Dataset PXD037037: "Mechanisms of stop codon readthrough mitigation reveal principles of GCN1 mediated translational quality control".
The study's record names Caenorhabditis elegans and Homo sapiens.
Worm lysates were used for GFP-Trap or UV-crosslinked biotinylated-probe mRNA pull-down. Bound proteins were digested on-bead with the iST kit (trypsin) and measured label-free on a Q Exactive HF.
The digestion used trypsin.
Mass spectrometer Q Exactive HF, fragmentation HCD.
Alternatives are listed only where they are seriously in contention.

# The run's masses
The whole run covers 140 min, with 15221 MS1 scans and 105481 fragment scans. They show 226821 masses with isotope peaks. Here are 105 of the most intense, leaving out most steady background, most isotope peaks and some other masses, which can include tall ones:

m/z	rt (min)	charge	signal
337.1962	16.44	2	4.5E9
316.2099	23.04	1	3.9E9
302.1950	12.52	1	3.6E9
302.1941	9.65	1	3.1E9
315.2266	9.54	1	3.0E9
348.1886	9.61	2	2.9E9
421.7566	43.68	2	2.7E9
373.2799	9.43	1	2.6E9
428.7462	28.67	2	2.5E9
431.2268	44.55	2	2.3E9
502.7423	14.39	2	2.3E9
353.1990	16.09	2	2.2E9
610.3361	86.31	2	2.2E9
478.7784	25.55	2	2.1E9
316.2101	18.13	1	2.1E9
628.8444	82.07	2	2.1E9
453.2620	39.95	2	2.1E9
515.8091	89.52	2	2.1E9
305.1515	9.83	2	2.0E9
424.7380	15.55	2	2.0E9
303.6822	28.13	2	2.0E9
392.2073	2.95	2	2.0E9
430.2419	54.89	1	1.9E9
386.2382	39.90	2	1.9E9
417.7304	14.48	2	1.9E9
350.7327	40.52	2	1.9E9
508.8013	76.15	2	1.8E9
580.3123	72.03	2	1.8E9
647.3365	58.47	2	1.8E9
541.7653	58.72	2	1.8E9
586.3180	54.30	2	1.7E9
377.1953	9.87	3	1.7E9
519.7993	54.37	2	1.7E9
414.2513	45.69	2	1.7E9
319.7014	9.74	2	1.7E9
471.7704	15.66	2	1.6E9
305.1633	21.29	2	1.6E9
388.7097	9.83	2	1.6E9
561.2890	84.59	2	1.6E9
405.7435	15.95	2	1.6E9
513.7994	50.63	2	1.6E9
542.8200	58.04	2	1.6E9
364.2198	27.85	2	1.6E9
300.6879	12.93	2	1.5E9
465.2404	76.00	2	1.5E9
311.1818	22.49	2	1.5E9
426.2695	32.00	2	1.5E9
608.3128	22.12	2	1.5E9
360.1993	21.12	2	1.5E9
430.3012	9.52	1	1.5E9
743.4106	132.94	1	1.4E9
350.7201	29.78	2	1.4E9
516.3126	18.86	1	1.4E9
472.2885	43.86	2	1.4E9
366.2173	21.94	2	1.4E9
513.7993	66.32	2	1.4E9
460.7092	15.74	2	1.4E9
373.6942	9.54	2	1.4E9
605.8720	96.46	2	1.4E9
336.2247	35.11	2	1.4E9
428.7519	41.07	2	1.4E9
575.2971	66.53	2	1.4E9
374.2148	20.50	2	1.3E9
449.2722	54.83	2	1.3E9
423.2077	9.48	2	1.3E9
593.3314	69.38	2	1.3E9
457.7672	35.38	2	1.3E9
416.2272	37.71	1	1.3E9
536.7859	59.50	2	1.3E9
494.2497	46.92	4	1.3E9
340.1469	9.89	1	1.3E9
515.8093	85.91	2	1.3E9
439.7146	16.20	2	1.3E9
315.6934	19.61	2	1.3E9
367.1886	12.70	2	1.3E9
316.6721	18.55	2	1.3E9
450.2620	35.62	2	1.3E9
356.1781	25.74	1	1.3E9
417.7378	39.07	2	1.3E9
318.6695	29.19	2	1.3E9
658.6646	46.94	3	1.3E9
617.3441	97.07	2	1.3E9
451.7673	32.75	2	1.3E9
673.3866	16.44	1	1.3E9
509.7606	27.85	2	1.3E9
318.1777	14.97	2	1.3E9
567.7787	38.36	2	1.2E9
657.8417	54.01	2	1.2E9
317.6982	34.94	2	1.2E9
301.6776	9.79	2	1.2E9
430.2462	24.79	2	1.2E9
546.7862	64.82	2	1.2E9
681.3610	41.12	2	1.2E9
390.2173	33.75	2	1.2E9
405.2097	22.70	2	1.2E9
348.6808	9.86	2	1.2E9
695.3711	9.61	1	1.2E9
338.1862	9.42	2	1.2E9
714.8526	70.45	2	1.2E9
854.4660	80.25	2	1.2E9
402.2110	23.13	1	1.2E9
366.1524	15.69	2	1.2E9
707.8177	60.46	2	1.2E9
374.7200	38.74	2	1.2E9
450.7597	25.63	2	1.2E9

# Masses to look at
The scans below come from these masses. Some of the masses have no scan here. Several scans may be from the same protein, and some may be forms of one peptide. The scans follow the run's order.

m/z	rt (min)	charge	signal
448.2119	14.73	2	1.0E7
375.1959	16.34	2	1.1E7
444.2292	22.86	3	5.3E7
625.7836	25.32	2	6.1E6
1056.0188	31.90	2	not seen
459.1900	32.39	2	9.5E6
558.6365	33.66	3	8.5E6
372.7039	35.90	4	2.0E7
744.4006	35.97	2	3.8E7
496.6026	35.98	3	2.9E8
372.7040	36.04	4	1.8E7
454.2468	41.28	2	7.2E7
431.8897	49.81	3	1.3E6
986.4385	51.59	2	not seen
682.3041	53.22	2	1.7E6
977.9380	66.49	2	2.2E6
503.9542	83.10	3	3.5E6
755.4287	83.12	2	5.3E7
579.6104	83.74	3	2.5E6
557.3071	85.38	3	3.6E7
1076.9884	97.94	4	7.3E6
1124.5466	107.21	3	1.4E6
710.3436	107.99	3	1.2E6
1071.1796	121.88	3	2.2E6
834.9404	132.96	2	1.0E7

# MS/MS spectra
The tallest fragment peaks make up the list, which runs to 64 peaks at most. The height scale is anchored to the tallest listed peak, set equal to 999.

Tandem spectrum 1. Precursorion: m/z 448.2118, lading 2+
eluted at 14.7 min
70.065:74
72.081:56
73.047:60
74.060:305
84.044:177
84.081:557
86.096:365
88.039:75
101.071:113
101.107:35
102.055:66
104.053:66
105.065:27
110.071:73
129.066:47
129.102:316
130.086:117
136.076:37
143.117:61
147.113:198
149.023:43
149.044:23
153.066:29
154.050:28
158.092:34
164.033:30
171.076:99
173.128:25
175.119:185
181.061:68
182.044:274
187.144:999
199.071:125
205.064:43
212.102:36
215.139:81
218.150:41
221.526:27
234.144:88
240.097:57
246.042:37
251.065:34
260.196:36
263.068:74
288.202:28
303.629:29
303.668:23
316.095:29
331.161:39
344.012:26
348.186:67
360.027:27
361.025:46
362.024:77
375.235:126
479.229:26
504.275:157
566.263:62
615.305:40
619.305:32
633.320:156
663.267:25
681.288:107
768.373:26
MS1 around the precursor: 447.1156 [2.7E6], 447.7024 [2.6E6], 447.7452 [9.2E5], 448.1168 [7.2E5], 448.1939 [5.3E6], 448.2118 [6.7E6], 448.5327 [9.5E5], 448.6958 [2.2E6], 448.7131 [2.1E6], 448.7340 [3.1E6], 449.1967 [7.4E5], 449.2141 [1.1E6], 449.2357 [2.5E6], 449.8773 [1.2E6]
Putative peptide: TLDSMNSK
ID confidence: 0.99
Next best: n/a
Ions assigned: {"187.144": "a2", "84.081": "imm K-NH3", "86.096": "imm L/I", "129.102": "y1-H2O", "74.060": "a1", "147.113": "y1", "130.086": "y1-NH3", "681.288": "y6", "234.144": "y2", "215.139": "b2", "88.039": "imm D", "348.186": "y3", "104.053": "imm M", "566.263": "y5", "331.161": "y3-NH3", "101.107": "imm K", "479.229": "y4", "663.267": "y6-H2O"}

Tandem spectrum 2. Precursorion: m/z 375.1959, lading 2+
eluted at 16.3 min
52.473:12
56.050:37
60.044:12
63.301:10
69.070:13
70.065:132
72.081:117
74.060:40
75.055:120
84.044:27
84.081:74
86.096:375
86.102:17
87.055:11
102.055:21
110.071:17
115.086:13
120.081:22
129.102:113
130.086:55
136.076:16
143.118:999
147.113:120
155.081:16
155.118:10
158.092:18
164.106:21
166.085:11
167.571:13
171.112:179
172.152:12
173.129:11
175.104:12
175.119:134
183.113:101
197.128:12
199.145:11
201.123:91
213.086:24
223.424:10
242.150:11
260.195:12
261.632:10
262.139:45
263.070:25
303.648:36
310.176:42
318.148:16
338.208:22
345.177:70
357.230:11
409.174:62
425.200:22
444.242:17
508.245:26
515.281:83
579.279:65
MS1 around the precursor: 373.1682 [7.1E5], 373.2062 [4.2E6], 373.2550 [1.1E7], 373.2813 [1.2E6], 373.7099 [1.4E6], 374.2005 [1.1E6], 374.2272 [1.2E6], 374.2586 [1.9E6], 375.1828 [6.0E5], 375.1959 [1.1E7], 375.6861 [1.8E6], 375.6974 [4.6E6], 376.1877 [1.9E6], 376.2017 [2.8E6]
Putative peptide: GLAVM(+15.99)DK
ID confidence: 0.65
Next best: GIAVM(+15.99)DK [0.30]
These differ only by I and L, which have the same mass.
Ions assigned (first sequence): {"143.118": "a2", "86.096": "imm L/I", "171.112": "b2", "147.113": "y1", "72.081": "imm V", "129.102": "y1-H2O", "515.281": "y5-CH4SO", "84.081": "imm K-NH3", "345.177": "y3-CH4SO", "579.279": "y5", "409.174": "y3", "130.086": "y1-NH3", "262.139": "y2", "508.245": "y4", "263.070": "internal M(+15.99)D", "444.242": "y4-CH4SO", "318.148": "internal AVM(+15.99)", "242.150": "b3"}

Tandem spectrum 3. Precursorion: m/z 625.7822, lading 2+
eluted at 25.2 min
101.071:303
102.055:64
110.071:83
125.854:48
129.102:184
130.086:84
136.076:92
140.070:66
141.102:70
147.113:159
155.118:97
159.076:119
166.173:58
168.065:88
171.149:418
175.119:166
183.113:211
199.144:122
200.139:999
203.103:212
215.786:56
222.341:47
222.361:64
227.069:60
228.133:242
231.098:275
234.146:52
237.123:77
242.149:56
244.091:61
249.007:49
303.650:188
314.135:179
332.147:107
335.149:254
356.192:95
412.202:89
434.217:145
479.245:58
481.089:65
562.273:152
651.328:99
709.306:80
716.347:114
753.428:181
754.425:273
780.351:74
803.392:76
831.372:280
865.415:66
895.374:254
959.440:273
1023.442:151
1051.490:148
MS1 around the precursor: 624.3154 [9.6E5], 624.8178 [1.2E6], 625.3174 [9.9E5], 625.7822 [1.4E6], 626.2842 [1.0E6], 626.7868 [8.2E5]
Putative peptide: NLQDAM(+15.99)QVC(+57.02)R
ID confidence: 0.99
Next best: n/a
Ions assigned: {"200.139": "a2", "101.071": "imm Q", "831.372": "y7-CH4SO", "959.440": "y8-CH4SO", "895.374": "y7", "335.149": "y2", "228.133": "b2", "175.119": "y1", "562.273": "y4", "1023.442": "y8", "434.217": "y3", "716.347": "y6-CH4SO", "356.192": "b3", "709.306": "y5", "780.351": "y6"}

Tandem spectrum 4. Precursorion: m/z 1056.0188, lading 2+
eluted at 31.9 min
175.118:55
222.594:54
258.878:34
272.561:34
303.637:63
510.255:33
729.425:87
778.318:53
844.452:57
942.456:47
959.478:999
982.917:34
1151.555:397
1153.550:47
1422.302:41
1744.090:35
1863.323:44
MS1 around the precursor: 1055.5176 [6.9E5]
Putative peptide: unknown

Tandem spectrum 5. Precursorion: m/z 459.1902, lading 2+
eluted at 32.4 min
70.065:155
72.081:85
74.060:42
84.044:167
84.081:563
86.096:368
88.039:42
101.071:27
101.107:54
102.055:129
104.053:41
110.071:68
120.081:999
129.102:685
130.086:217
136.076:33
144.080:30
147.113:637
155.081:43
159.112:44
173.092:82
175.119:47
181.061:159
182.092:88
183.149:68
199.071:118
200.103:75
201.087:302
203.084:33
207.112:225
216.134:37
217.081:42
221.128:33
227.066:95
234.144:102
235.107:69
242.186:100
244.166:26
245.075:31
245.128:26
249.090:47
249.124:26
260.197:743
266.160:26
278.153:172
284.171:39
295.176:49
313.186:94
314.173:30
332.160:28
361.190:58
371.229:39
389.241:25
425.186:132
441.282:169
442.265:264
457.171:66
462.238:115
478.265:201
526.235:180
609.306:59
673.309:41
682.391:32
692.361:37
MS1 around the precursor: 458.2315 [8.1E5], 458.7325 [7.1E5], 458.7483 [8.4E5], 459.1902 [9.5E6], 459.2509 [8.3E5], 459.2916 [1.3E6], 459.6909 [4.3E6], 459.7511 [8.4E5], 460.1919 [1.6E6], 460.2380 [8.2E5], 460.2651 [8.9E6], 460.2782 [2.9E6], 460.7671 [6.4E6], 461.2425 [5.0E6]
Putative peptide: EDFTM(+15.99)MK
ID confidence: 0.95
Next best: n/a
Ions assigned: {"120.081": "imm F", "129.102": "y1-H2O", "147.113": "y1", "84.081": "imm K-NH3", "130.086": "y1-NH3", "526.235": "y4", "278.153": "y2", "84.044": "imm E-H2O", "425.186": "y3", "102.055": "a1", "462.238": "y4-CH4SO", "227.066": "b2-H2O", "609.306": "y5-CH4SO", "361.190": "y3-CH4SO", "101.107": "imm K", "74.060": "imm T", "217.081": "a2", "88.039": "imm D", "673.309": "y5", "104.053": "imm M", "245.075": "b2"}

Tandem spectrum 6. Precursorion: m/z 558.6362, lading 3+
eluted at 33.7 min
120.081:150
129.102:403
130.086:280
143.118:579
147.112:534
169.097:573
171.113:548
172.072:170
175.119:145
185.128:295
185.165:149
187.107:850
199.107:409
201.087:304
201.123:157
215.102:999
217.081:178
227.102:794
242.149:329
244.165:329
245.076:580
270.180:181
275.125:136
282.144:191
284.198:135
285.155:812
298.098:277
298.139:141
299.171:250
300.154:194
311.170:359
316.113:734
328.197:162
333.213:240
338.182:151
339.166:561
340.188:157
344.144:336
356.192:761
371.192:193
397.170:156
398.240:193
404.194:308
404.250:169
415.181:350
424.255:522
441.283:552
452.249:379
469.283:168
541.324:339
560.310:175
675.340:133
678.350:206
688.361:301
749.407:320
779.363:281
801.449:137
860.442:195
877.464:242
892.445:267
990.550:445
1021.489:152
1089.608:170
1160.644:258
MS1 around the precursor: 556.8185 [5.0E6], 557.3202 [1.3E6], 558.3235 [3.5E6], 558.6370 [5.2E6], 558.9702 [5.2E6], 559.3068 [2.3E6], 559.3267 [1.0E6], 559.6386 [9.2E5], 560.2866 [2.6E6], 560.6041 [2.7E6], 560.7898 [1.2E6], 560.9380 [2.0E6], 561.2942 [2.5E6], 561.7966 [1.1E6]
Putative peptide: VDEAVAVLQAHHAK(+58.01)K
ID confidence: 0.75
Next best: another sequence or form [0.25]
Ions assigned: {"215.102": "b2", "187.107": "a2", "316.113": "internal DEA", "147.112": "y1", "990.550": "y8", "129.102": "y1-H2O", "415.181": "b4", "344.144": "b3", "242.149": "internal AVA", "749.407": "y6", "130.086": "y1-NH3", "1160.644": "y10", "877.464": "y7", "333.213": "y2", "860.442": "y7-NH3", "300.154": "internal EAV", "371.192": "internal EAVA", "282.144": "internal EAV-H2O", "270.180": "internal VAV", "1089.608": "y9", "404.250": "y3", "397.170": "b4-H2O", "284.198": "internal AVL"}

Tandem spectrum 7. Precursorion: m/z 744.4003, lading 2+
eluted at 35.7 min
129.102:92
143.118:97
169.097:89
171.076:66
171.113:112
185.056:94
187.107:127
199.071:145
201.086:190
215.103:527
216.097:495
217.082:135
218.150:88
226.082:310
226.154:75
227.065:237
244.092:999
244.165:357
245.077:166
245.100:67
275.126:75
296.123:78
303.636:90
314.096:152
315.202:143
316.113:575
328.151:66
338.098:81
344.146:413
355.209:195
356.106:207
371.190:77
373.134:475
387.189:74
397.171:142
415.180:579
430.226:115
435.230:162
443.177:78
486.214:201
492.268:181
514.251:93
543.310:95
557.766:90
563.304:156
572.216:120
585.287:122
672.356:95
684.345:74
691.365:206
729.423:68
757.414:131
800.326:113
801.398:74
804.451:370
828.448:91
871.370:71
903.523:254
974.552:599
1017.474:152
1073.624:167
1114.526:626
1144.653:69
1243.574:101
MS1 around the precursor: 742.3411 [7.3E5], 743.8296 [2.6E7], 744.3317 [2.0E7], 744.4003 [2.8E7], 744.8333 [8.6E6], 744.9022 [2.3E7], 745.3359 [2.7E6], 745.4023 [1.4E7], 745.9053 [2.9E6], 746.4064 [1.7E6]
Putative peptide: VDEAVAVLQAHHAK
ID confidence: 0.99
Next best: n/a
Ions assigned: {"974.552": "y9", "415.180": "b4", "316.113": "internal DEA", "215.103": "b2", "344.146": "b3", "804.451": "y7", "903.523": "y8", "691.365": "y6", "355.209": "y3", "492.268": "y4", "1073.624": "y10", "563.304": "y5", "397.171": "b4-H2O", "187.107": "a2", "585.287": "b6", "514.251": "b5", "129.102": "y1-H2O", "218.150": "y2", "371.190": "internal EAVA", "387.189": "a4", "1144.653": "y11"}

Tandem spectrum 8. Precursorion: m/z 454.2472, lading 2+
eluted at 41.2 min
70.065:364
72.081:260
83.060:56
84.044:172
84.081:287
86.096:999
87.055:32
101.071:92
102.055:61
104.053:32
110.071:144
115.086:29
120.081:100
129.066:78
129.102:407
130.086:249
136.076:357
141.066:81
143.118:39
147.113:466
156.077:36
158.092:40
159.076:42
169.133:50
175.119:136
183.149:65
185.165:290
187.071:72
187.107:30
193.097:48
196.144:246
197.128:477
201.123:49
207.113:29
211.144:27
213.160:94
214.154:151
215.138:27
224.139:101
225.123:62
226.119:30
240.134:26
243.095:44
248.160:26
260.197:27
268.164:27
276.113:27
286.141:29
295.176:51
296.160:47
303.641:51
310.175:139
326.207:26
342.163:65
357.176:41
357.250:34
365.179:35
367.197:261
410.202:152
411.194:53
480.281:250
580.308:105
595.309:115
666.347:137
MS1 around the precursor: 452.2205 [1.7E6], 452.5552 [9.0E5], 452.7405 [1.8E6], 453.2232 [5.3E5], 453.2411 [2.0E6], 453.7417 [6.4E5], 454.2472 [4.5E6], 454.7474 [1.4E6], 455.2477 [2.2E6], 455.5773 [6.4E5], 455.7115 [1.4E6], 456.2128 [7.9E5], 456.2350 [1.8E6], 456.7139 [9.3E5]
Putative peptide: QLADIGYK
ID confidence: 0.99
Next best: n/a
Ions assigned: {"86.096": "imm L/I", "147.113": "y1", "129.102": "y1-H2O", "136.076": "imm Y", "84.081": "imm K-NH3", "367.197": "y3", "480.281": "y4", "130.086": "y1-NH3", "84.044": "imm Q-NH3", "410.202": "b4-H2O", "214.154": "a2", "310.175": "y2", "666.347": "y6", "595.309": "y5", "580.308": "b6-H2O", "224.139": "b2-H2O", "101.071": "a1", "187.071": "internal AD", "225.123": "b2-NH3", "295.176": "b3-H2O", "296.160": "b3-NH3", "159.076": "internal AD-CO", "357.176": "internal ADIG", "286.141": "internal DIG"}

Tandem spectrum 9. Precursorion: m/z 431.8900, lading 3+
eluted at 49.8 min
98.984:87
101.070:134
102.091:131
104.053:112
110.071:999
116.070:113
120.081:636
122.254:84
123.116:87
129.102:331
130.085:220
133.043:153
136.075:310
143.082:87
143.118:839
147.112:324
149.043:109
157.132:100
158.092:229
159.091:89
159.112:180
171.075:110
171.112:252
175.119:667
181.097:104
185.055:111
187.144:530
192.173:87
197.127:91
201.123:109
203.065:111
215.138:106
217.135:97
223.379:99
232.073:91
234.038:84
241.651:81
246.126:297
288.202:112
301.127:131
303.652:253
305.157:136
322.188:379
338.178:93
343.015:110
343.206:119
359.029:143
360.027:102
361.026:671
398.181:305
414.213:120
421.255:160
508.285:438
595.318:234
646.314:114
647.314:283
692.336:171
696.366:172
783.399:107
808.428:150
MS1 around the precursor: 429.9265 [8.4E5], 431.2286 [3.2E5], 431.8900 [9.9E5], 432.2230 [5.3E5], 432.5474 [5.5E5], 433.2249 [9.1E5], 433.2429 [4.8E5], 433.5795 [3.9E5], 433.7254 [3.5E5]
Putative peptide: PYHLSTSSVFR
ID confidence: 0.99
Next best: n/a
Ions assigned: {"110.071": "imm H", "175.119": "y1", "120.081": "imm F", "508.285": "y4", "322.188": "y2", "136.075": "imm Y", "398.181": "b3", "595.318": "y5", "158.092": "y1-NH3", "696.366": "y6", "421.255": "y3", "305.157": "y2-NH3", "414.213": "internal YHL", "783.399": "y7"}

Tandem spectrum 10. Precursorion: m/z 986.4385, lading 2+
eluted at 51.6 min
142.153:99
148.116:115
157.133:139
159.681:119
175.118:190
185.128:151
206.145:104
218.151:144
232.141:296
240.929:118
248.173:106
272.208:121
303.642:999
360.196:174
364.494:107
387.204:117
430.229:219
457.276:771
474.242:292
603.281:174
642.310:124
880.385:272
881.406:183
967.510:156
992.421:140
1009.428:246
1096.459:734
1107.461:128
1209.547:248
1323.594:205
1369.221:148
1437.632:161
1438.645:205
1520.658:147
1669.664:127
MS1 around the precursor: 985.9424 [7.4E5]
Putative peptide: ALMAM(+15.99)NNLSENYENQGR selected as M+1
ID confidence: 0.98
Next best: n/a
Ions assigned: {"1096.459": "y9", "232.141": "y2", "474.242": "y4", "880.385": "y7", "1209.547": "y10", "1009.428": "y8", "1323.594": "y11", "1438.645": "y12 iso1", "175.118": "y1", "360.196": "y3", "603.281": "y5", "1437.632": "y12", "185.128": "b2", "1520.658": "y13-CH4SO", "157.133": "a2", "387.204": "b4"}

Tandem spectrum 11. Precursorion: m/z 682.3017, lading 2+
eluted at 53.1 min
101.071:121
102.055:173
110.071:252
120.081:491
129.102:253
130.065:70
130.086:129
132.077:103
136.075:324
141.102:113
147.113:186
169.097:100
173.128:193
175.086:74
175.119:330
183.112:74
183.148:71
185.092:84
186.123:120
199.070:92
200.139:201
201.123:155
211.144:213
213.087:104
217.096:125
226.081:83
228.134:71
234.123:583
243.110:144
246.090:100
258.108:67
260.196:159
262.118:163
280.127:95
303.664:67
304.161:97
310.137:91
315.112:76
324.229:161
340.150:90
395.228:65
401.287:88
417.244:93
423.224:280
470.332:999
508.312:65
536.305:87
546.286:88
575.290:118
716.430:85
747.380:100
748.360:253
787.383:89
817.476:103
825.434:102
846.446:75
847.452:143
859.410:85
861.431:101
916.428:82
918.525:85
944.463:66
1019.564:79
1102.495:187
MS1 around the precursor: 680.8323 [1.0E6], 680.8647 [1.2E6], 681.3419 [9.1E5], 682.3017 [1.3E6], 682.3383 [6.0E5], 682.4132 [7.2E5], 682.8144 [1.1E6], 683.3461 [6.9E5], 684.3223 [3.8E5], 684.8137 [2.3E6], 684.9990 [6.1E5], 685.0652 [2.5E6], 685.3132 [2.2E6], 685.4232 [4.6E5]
Putative peptide: NFGEEVD(-18.01)DESLK
ID confidence: 0.15
Next best: NFGEEVDD(-18.01)ESLK [0.15]; another sequence or form [0.70]
The fragments leave the site open.
Ions assigned (first sequence): {"234.123": "a2", "120.081": "imm F", "129.102": "y1-H2O", "1102.495": "y10", "147.113": "y1", "102.055": "imm E", "262.118": "b2", "260.196": "y2", "130.086": "y1-NH3", "787.383": "y7", "916.428": "y8"}

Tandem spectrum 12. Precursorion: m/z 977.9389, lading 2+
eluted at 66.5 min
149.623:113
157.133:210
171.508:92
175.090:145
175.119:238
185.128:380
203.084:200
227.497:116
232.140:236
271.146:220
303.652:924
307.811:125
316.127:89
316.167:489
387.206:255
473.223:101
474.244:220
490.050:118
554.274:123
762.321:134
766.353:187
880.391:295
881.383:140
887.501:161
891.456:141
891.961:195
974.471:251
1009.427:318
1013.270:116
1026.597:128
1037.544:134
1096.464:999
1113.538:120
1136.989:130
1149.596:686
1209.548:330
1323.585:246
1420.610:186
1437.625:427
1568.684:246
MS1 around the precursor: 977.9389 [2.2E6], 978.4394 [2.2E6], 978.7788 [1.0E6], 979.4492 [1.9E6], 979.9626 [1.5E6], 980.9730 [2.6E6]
Putative peptide: ALMAMNNLSENYENQGR
ID confidence: 0.99
Next best: n/a
Ions assigned: {"1096.464": "y9", "316.167": "b3", "1437.625": "y12", "185.128": "b2", "1209.548": "y10", "1009.427": "y8", "880.391": "y7", "387.206": "b4", "1568.684": "y13", "1323.585": "y11", "175.119": "y1", "232.140": "y2", "474.244": "y4", "157.133": "a2", "203.084": "internal MA", "766.353": "y6", "1420.610": "y12-NH3", "175.090": "internal MA-CO"}

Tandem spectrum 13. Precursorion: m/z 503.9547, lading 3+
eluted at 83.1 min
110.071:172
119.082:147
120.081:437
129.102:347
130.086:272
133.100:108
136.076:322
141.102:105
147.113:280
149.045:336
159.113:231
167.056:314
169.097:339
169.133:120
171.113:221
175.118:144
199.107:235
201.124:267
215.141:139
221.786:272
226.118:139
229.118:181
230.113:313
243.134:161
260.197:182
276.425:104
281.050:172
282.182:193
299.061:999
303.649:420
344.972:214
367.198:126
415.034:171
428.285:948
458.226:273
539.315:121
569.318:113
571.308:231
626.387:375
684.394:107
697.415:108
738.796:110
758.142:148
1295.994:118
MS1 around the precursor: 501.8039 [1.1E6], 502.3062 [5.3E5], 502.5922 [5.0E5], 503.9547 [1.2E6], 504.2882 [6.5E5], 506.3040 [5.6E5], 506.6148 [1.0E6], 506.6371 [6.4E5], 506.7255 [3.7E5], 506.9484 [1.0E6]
Putative peptide: TQVELLEAPTPALK
ID confidence: 0.99
Next best: n/a
Ions assigned: {"428.285": "y4", "626.387": "y6", "129.102": "y1-H2O", "230.113": "b2", "147.113": "y1", "458.226": "b4", "130.086": "y1-NH3", "571.308": "b5", "282.182": "internal PAL", "260.197": "y2", "367.198": "internal APTP", "697.415": "y7", "684.394": "b6"}

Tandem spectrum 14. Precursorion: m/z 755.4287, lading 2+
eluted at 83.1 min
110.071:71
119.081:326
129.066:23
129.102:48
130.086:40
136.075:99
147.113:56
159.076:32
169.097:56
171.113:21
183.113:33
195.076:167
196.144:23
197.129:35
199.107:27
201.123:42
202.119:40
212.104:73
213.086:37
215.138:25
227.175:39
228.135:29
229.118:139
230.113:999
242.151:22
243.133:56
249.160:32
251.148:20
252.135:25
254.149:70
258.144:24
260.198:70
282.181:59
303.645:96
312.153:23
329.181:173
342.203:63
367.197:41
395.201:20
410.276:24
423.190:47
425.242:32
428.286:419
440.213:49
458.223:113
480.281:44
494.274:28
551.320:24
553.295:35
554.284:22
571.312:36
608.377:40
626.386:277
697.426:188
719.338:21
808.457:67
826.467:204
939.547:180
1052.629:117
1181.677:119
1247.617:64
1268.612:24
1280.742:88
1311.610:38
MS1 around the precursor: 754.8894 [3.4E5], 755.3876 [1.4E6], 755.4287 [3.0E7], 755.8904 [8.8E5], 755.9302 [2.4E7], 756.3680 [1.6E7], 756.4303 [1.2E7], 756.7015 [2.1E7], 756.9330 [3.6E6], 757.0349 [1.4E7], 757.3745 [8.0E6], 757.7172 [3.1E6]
Same neutral mass as scan 13, in a different charge state and at about the same time. The peaks in common include that scan's b2, b4, b5, y1, y2, y4, y6 and y7.
Putative peptide: TQVELLEAPTPALK
ID confidence: 0.99
Next best: n/a
Ions assigned: {"230.113": "b2", "428.286": "y4", "626.386": "y6", "826.467": "y8", "697.426": "y7", "939.547": "y9", "329.181": "b3", "229.118": "internal VE", "1181.677": "y11", "1052.629": "y10", "458.223": "b4", "1280.742": "y12", "212.104": "b2-H2O", "260.198": "y2", "808.457": "y8-H2O", "342.203": "internal VEL", "282.181": "internal PAL", "147.113": "y1", "169.097": "internal AP", "243.133": "internal EL", "440.213": "b4-H2O", "129.102": "y1-H2O", "480.281": "internal PTPAL", "201.123": "internal VE-CO", "367.197": "internal APTP", "202.119": "a2", "608.377": "y6-H2O", "130.086": "y1-NH3", "227.175": "internal LL", "213.086": "b2-NH3", "571.312": "b5", "553.295": "b5-H2O", "228.135": "internal QV", "199.107": "internal PT", "215.138": "internal EL-CO", "410.276": "y4-H2O", "312.153": "b3-NH3", "554.284": "b5-NH3", "171.113": "internal PT-CO"}

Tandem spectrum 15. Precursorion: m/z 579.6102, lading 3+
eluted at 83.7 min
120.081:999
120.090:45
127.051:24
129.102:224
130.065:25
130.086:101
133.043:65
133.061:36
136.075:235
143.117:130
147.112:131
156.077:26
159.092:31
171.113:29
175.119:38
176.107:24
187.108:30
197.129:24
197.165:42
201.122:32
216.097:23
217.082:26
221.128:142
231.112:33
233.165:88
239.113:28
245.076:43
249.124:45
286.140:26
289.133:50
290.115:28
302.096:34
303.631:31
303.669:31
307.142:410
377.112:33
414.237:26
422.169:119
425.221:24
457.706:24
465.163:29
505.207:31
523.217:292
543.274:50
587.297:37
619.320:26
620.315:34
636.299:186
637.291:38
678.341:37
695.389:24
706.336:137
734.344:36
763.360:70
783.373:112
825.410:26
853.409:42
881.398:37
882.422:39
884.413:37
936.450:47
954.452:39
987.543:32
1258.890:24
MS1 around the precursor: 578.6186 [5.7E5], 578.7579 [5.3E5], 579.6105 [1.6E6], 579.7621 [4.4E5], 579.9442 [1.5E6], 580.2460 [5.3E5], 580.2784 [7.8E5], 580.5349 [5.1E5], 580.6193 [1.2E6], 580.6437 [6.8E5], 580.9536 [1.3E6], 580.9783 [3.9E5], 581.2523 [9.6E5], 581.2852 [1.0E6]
Putative peptide: KIGDEYFTFITDC(+57.02)K
ID confidence: 0.99
Next best: n/a
Ions assigned: {"120.081": "imm F", "307.142": "y2", "523.217": "y4", "136.075": "imm Y", "129.102": "y1-H2O", "636.299": "y5", "221.128": "internal FT-CO", "706.336": "b6", "147.112": "y1", "143.117": "internal IG-CO", "422.169": "y3", "783.373": "y6", "130.086": "y1-NH3", "133.043": "imm C(cam)", "543.274": "b5", "289.133": "y2-H2O", "936.450": "b8-H2O", "249.124": "internal FT", "245.076": "internal DE", "853.409": "b7", "954.452": "b8", "884.413": "y7", "678.341": "a6", "302.096": "internal GDE", "377.112": "internal TDC(+57.02)", "231.112": "internal FT-H2O", "505.207": "y4-H2O", "171.113": "internal IG", "465.163": "internal GDEY", "290.115": "y2-NH3", "217.082": "internal TD", "825.410": "a7", "414.237": "b4", "286.140": "internal IGD"}

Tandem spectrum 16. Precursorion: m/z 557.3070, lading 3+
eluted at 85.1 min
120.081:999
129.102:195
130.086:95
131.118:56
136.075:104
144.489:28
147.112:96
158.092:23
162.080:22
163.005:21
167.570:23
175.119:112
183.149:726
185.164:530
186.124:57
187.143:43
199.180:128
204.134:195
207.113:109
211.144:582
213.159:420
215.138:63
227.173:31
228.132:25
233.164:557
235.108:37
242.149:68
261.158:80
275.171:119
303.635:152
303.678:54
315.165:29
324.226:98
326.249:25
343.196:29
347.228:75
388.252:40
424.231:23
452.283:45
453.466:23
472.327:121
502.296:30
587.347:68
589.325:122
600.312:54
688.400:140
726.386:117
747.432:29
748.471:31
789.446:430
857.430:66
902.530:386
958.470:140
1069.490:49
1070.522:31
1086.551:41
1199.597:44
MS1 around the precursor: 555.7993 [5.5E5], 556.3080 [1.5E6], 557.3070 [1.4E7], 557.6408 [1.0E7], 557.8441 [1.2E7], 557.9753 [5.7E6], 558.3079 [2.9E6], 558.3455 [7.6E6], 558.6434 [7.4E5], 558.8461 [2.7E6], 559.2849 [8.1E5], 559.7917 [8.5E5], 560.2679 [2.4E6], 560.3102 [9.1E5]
Putative peptide: LFPLIQTMHSNLAGK
ID confidence: 0.99
Next best: n/a
Ions assigned: {"120.081": "imm F", "233.164": "a2", "129.102": "y1-H2O", "204.134": "y2", "958.470": "y9", "589.325": "y6", "275.171": "y3", "726.386": "y7", "324.226": "internal PLI", "147.112": "y1", "130.086": "y1-NH3", "261.158": "b2", "242.149": "internal LAG", "857.430": "y8", "186.124": "y2-H2O", "600.312": "y11^2", "1069.490": "y10-NH3", "452.283": "internal PLIQ", "1199.597": "y11", "1086.551": "y10", "388.252": "y4", "502.296": "y5", "315.165": "internal SNL", "343.196": "internal IQT"}
Another precursor seems to contribute: VLITTDILAR, 2+, precursor 557.85. Ions: y1 175.119, b2 213.159, y5 587.347, y6 688.400, y7 789.446, y8 902.530

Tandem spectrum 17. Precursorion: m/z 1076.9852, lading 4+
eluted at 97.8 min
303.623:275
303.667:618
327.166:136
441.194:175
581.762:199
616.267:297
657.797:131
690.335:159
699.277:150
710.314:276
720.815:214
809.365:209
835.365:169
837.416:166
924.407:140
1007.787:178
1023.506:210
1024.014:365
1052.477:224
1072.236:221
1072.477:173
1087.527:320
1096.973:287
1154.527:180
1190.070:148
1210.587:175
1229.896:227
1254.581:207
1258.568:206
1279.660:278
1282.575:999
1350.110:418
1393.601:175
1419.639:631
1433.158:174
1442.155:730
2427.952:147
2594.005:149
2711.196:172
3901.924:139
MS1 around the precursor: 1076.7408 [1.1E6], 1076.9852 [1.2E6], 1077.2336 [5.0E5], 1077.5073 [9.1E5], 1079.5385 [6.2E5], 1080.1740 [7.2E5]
Putative peptide: no confident match

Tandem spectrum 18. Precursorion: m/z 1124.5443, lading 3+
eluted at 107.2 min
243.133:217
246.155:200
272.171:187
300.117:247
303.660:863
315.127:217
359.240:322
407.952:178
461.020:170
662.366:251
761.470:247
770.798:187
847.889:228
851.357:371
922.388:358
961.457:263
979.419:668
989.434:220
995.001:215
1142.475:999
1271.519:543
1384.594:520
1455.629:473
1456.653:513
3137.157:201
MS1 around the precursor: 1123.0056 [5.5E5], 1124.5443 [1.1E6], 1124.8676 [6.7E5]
Putative peptide: not identified

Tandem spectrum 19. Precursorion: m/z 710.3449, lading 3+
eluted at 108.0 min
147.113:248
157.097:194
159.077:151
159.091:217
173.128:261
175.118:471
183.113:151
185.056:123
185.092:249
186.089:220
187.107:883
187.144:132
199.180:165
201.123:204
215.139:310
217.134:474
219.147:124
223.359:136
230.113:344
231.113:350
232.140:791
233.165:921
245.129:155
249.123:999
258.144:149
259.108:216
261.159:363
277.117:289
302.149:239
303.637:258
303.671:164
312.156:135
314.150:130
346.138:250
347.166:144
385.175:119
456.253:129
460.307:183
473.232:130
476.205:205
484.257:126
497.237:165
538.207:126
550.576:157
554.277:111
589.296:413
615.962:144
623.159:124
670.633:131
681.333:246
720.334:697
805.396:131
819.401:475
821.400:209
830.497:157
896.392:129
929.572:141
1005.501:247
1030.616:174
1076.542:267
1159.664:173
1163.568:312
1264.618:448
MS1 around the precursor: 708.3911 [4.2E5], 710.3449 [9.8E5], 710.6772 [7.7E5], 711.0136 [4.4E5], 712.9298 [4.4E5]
Putative peptide: EFSPFGSITSAK(+58.01)VMLEDGR
ID confidence: 0.75
Next best: another sequence or form [0.25]
Ions assigned: {"249.123": "a2", "232.140": "y2", "720.334": "y6", "819.401": "y7", "175.118": "y1", "1264.618": "y11", "589.296": "y5", "1163.568": "y10", "277.117": "b2", "1076.542": "y9", "346.138": "b3-H2O", "1005.501": "y8", "302.149": "internal PFG", "259.108": "b2-H2O", "476.205": "y4", "258.144": "internal GSI", "347.166": "y3"}

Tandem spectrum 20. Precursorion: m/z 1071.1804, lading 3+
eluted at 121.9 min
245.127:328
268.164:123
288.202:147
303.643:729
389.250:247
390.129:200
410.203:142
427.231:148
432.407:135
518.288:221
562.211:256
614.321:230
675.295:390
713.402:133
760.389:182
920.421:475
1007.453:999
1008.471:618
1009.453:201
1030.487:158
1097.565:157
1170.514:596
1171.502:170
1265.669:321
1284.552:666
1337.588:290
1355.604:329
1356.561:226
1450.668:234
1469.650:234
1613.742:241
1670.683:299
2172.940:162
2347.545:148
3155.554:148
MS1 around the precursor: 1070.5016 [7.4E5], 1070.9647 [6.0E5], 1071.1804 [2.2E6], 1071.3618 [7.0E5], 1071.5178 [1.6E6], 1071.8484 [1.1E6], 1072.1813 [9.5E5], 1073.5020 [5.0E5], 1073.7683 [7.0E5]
Putative peptide: SDDPFIQQVALLTLSNNANYSC(+57.02)NQETIR
ID confidence: 0.90
Next best: n/a
Ions assigned: {"1007.453": "y8", "1284.552": "y10", "1170.514": "y9", "920.421": "y7", "675.295": "b6", "1355.604": "y11", "245.127": "internal PF", "1337.588": "y11-H2O", "562.211": "b5", "389.250": "y3", "1469.650": "y12", "518.288": "y4", "760.389": "y6", "1030.487": "b9", "427.231": "internal QQVA", "288.202": "y2"}

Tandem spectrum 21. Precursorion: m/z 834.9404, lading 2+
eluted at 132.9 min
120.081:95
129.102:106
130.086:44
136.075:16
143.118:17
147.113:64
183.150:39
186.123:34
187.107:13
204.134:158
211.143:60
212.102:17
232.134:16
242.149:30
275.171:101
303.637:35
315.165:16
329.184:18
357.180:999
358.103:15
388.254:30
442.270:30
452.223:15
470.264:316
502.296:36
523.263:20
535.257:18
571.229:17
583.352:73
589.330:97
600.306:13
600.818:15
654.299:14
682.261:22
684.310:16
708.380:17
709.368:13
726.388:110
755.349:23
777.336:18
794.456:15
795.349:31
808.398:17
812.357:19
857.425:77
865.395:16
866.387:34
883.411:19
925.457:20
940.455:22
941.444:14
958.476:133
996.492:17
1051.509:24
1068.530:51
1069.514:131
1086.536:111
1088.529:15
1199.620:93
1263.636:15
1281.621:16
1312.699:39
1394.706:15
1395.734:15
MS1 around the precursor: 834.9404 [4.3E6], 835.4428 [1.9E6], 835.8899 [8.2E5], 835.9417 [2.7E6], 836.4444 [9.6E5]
Against scan 16, this peptide measures about 1.03 Da lighter. Recurring here: scan 16's y2, y3, y4, y5, y6, y7, y8 and y9.
Putative peptide: LFP(+15.99)LIQ(-17.03)TMHSNLAGK
ID confidence: 0.75
Next best: another sequence or form [0.25]
Ions assigned: {"204.134": "y2", "958.476": "y9", "1069.514": "y10", "726.388": "y7", "129.102": "y1-H2O", "275.171": "y3", "589.330": "y6", "120.081": "imm F", "857.425": "y8", "147.113": "y1", "130.086": "y1-NH3", "502.296": "y5", "186.123": "y2-H2O", "242.149": "internal LAG", "388.254": "y4", "535.257": "y10^2", "708.380": "y7-H2O", "315.165": "internal SNL", "1281.621": "b11", "1394.706": "b12", "452.223": "internal HSNL", "941.444": "y9-NH3", "187.107": "y2-NH3", "709.368": "y7-NH3"}

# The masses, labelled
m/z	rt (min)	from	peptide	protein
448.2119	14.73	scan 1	TLDSMNSK	GYS1
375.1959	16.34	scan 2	GLAVM(+15.99)DK (I or L uncertain)	ASPH (or a close relative)
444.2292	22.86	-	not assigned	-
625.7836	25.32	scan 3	NLQDAM(+15.99)QVC(+57.02)R	CCT3
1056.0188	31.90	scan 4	not assigned	-
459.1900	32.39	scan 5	EDFTM(+15.99)MK	GYS1
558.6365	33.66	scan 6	VDEAVAVLQAHHAK(+58.01)K (uncertain)	PABPC4, if the peptide is right
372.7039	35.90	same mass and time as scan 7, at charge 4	VDEAVAVLQAHHAK	PABPC4
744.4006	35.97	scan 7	VDEAVAVLQAHHAK	PABPC4
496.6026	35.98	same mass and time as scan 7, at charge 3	VDEAVAVLQAHHAK	PABPC4
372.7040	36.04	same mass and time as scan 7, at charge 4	VDEAVAVLQAHHAK	PABPC4
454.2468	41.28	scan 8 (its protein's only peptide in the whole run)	QLADIGYK	COX14 (rests on one peptide)
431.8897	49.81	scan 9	PYHLSTSSVFR	AHCTF1
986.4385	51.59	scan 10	ALMAM(+15.99)NNLSENYENQGR selected as M+1	ARMCX2
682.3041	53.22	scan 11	NFGEEVD(-18.01)DESLK (only a guess)	PABPC4, if the peptide is right
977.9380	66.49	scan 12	ALMAMNNLSENYENQGR	ARMCX2
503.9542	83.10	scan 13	TQVELLEAPTPALK	GYS1
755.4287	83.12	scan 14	TQVELLEAPTPALK	GYS1
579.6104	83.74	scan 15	KIGDEYFTFITDC(+57.02)K	CCT3
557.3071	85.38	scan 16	LFPLIQTMHSNLAGK	PABPC4
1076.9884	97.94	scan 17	not assigned	-
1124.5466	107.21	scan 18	not assigned	-
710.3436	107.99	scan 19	EFSPFGSITSAK(+58.01)VMLEDGR (uncertain)	PABPC4, if the peptide is right
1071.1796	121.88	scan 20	SDDPFIQQVALLTLSNNANYSC(+57.02)NQETIR	ARMCX2
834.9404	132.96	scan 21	LFP(+15.99)LIQ(-17.03)TMHSNLAGK (uncertain)	PABPC4, if the peptide is right

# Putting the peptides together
- Scans 1, 5, 13 and 14: 3 peptides of Glycogen [starch] synthase, muscle (GYS1, P13807, Homo sapiens). These scans cover residues 75-88, 90-97 and 423-429 of its 737 residues.
- Scans 3 and 15: 2 peptides of T-complex protein 1 subunit gamma (CCT3, P49368, Homo sapiens). These scans cover residues 354-367 and 390-399 of its 545 residues.
- Scans 7 and 16: 2 peptides of Polyadenylate-binding protein 4 (PABPC4, Q13310, Homo sapiens). These scans cover residues 575-589 and 616-629 of its 644 residues. Scans 6, 11, 19 and 21 may belong here too.
- Scans 10, 12 and 20: 2 peptides of Armadillo repeat-containing X-linked protein 2 (ARMCX2, Q7L311, Homo sapiens). These scans cover residues 398-425 and 448-464 of its 632 residues.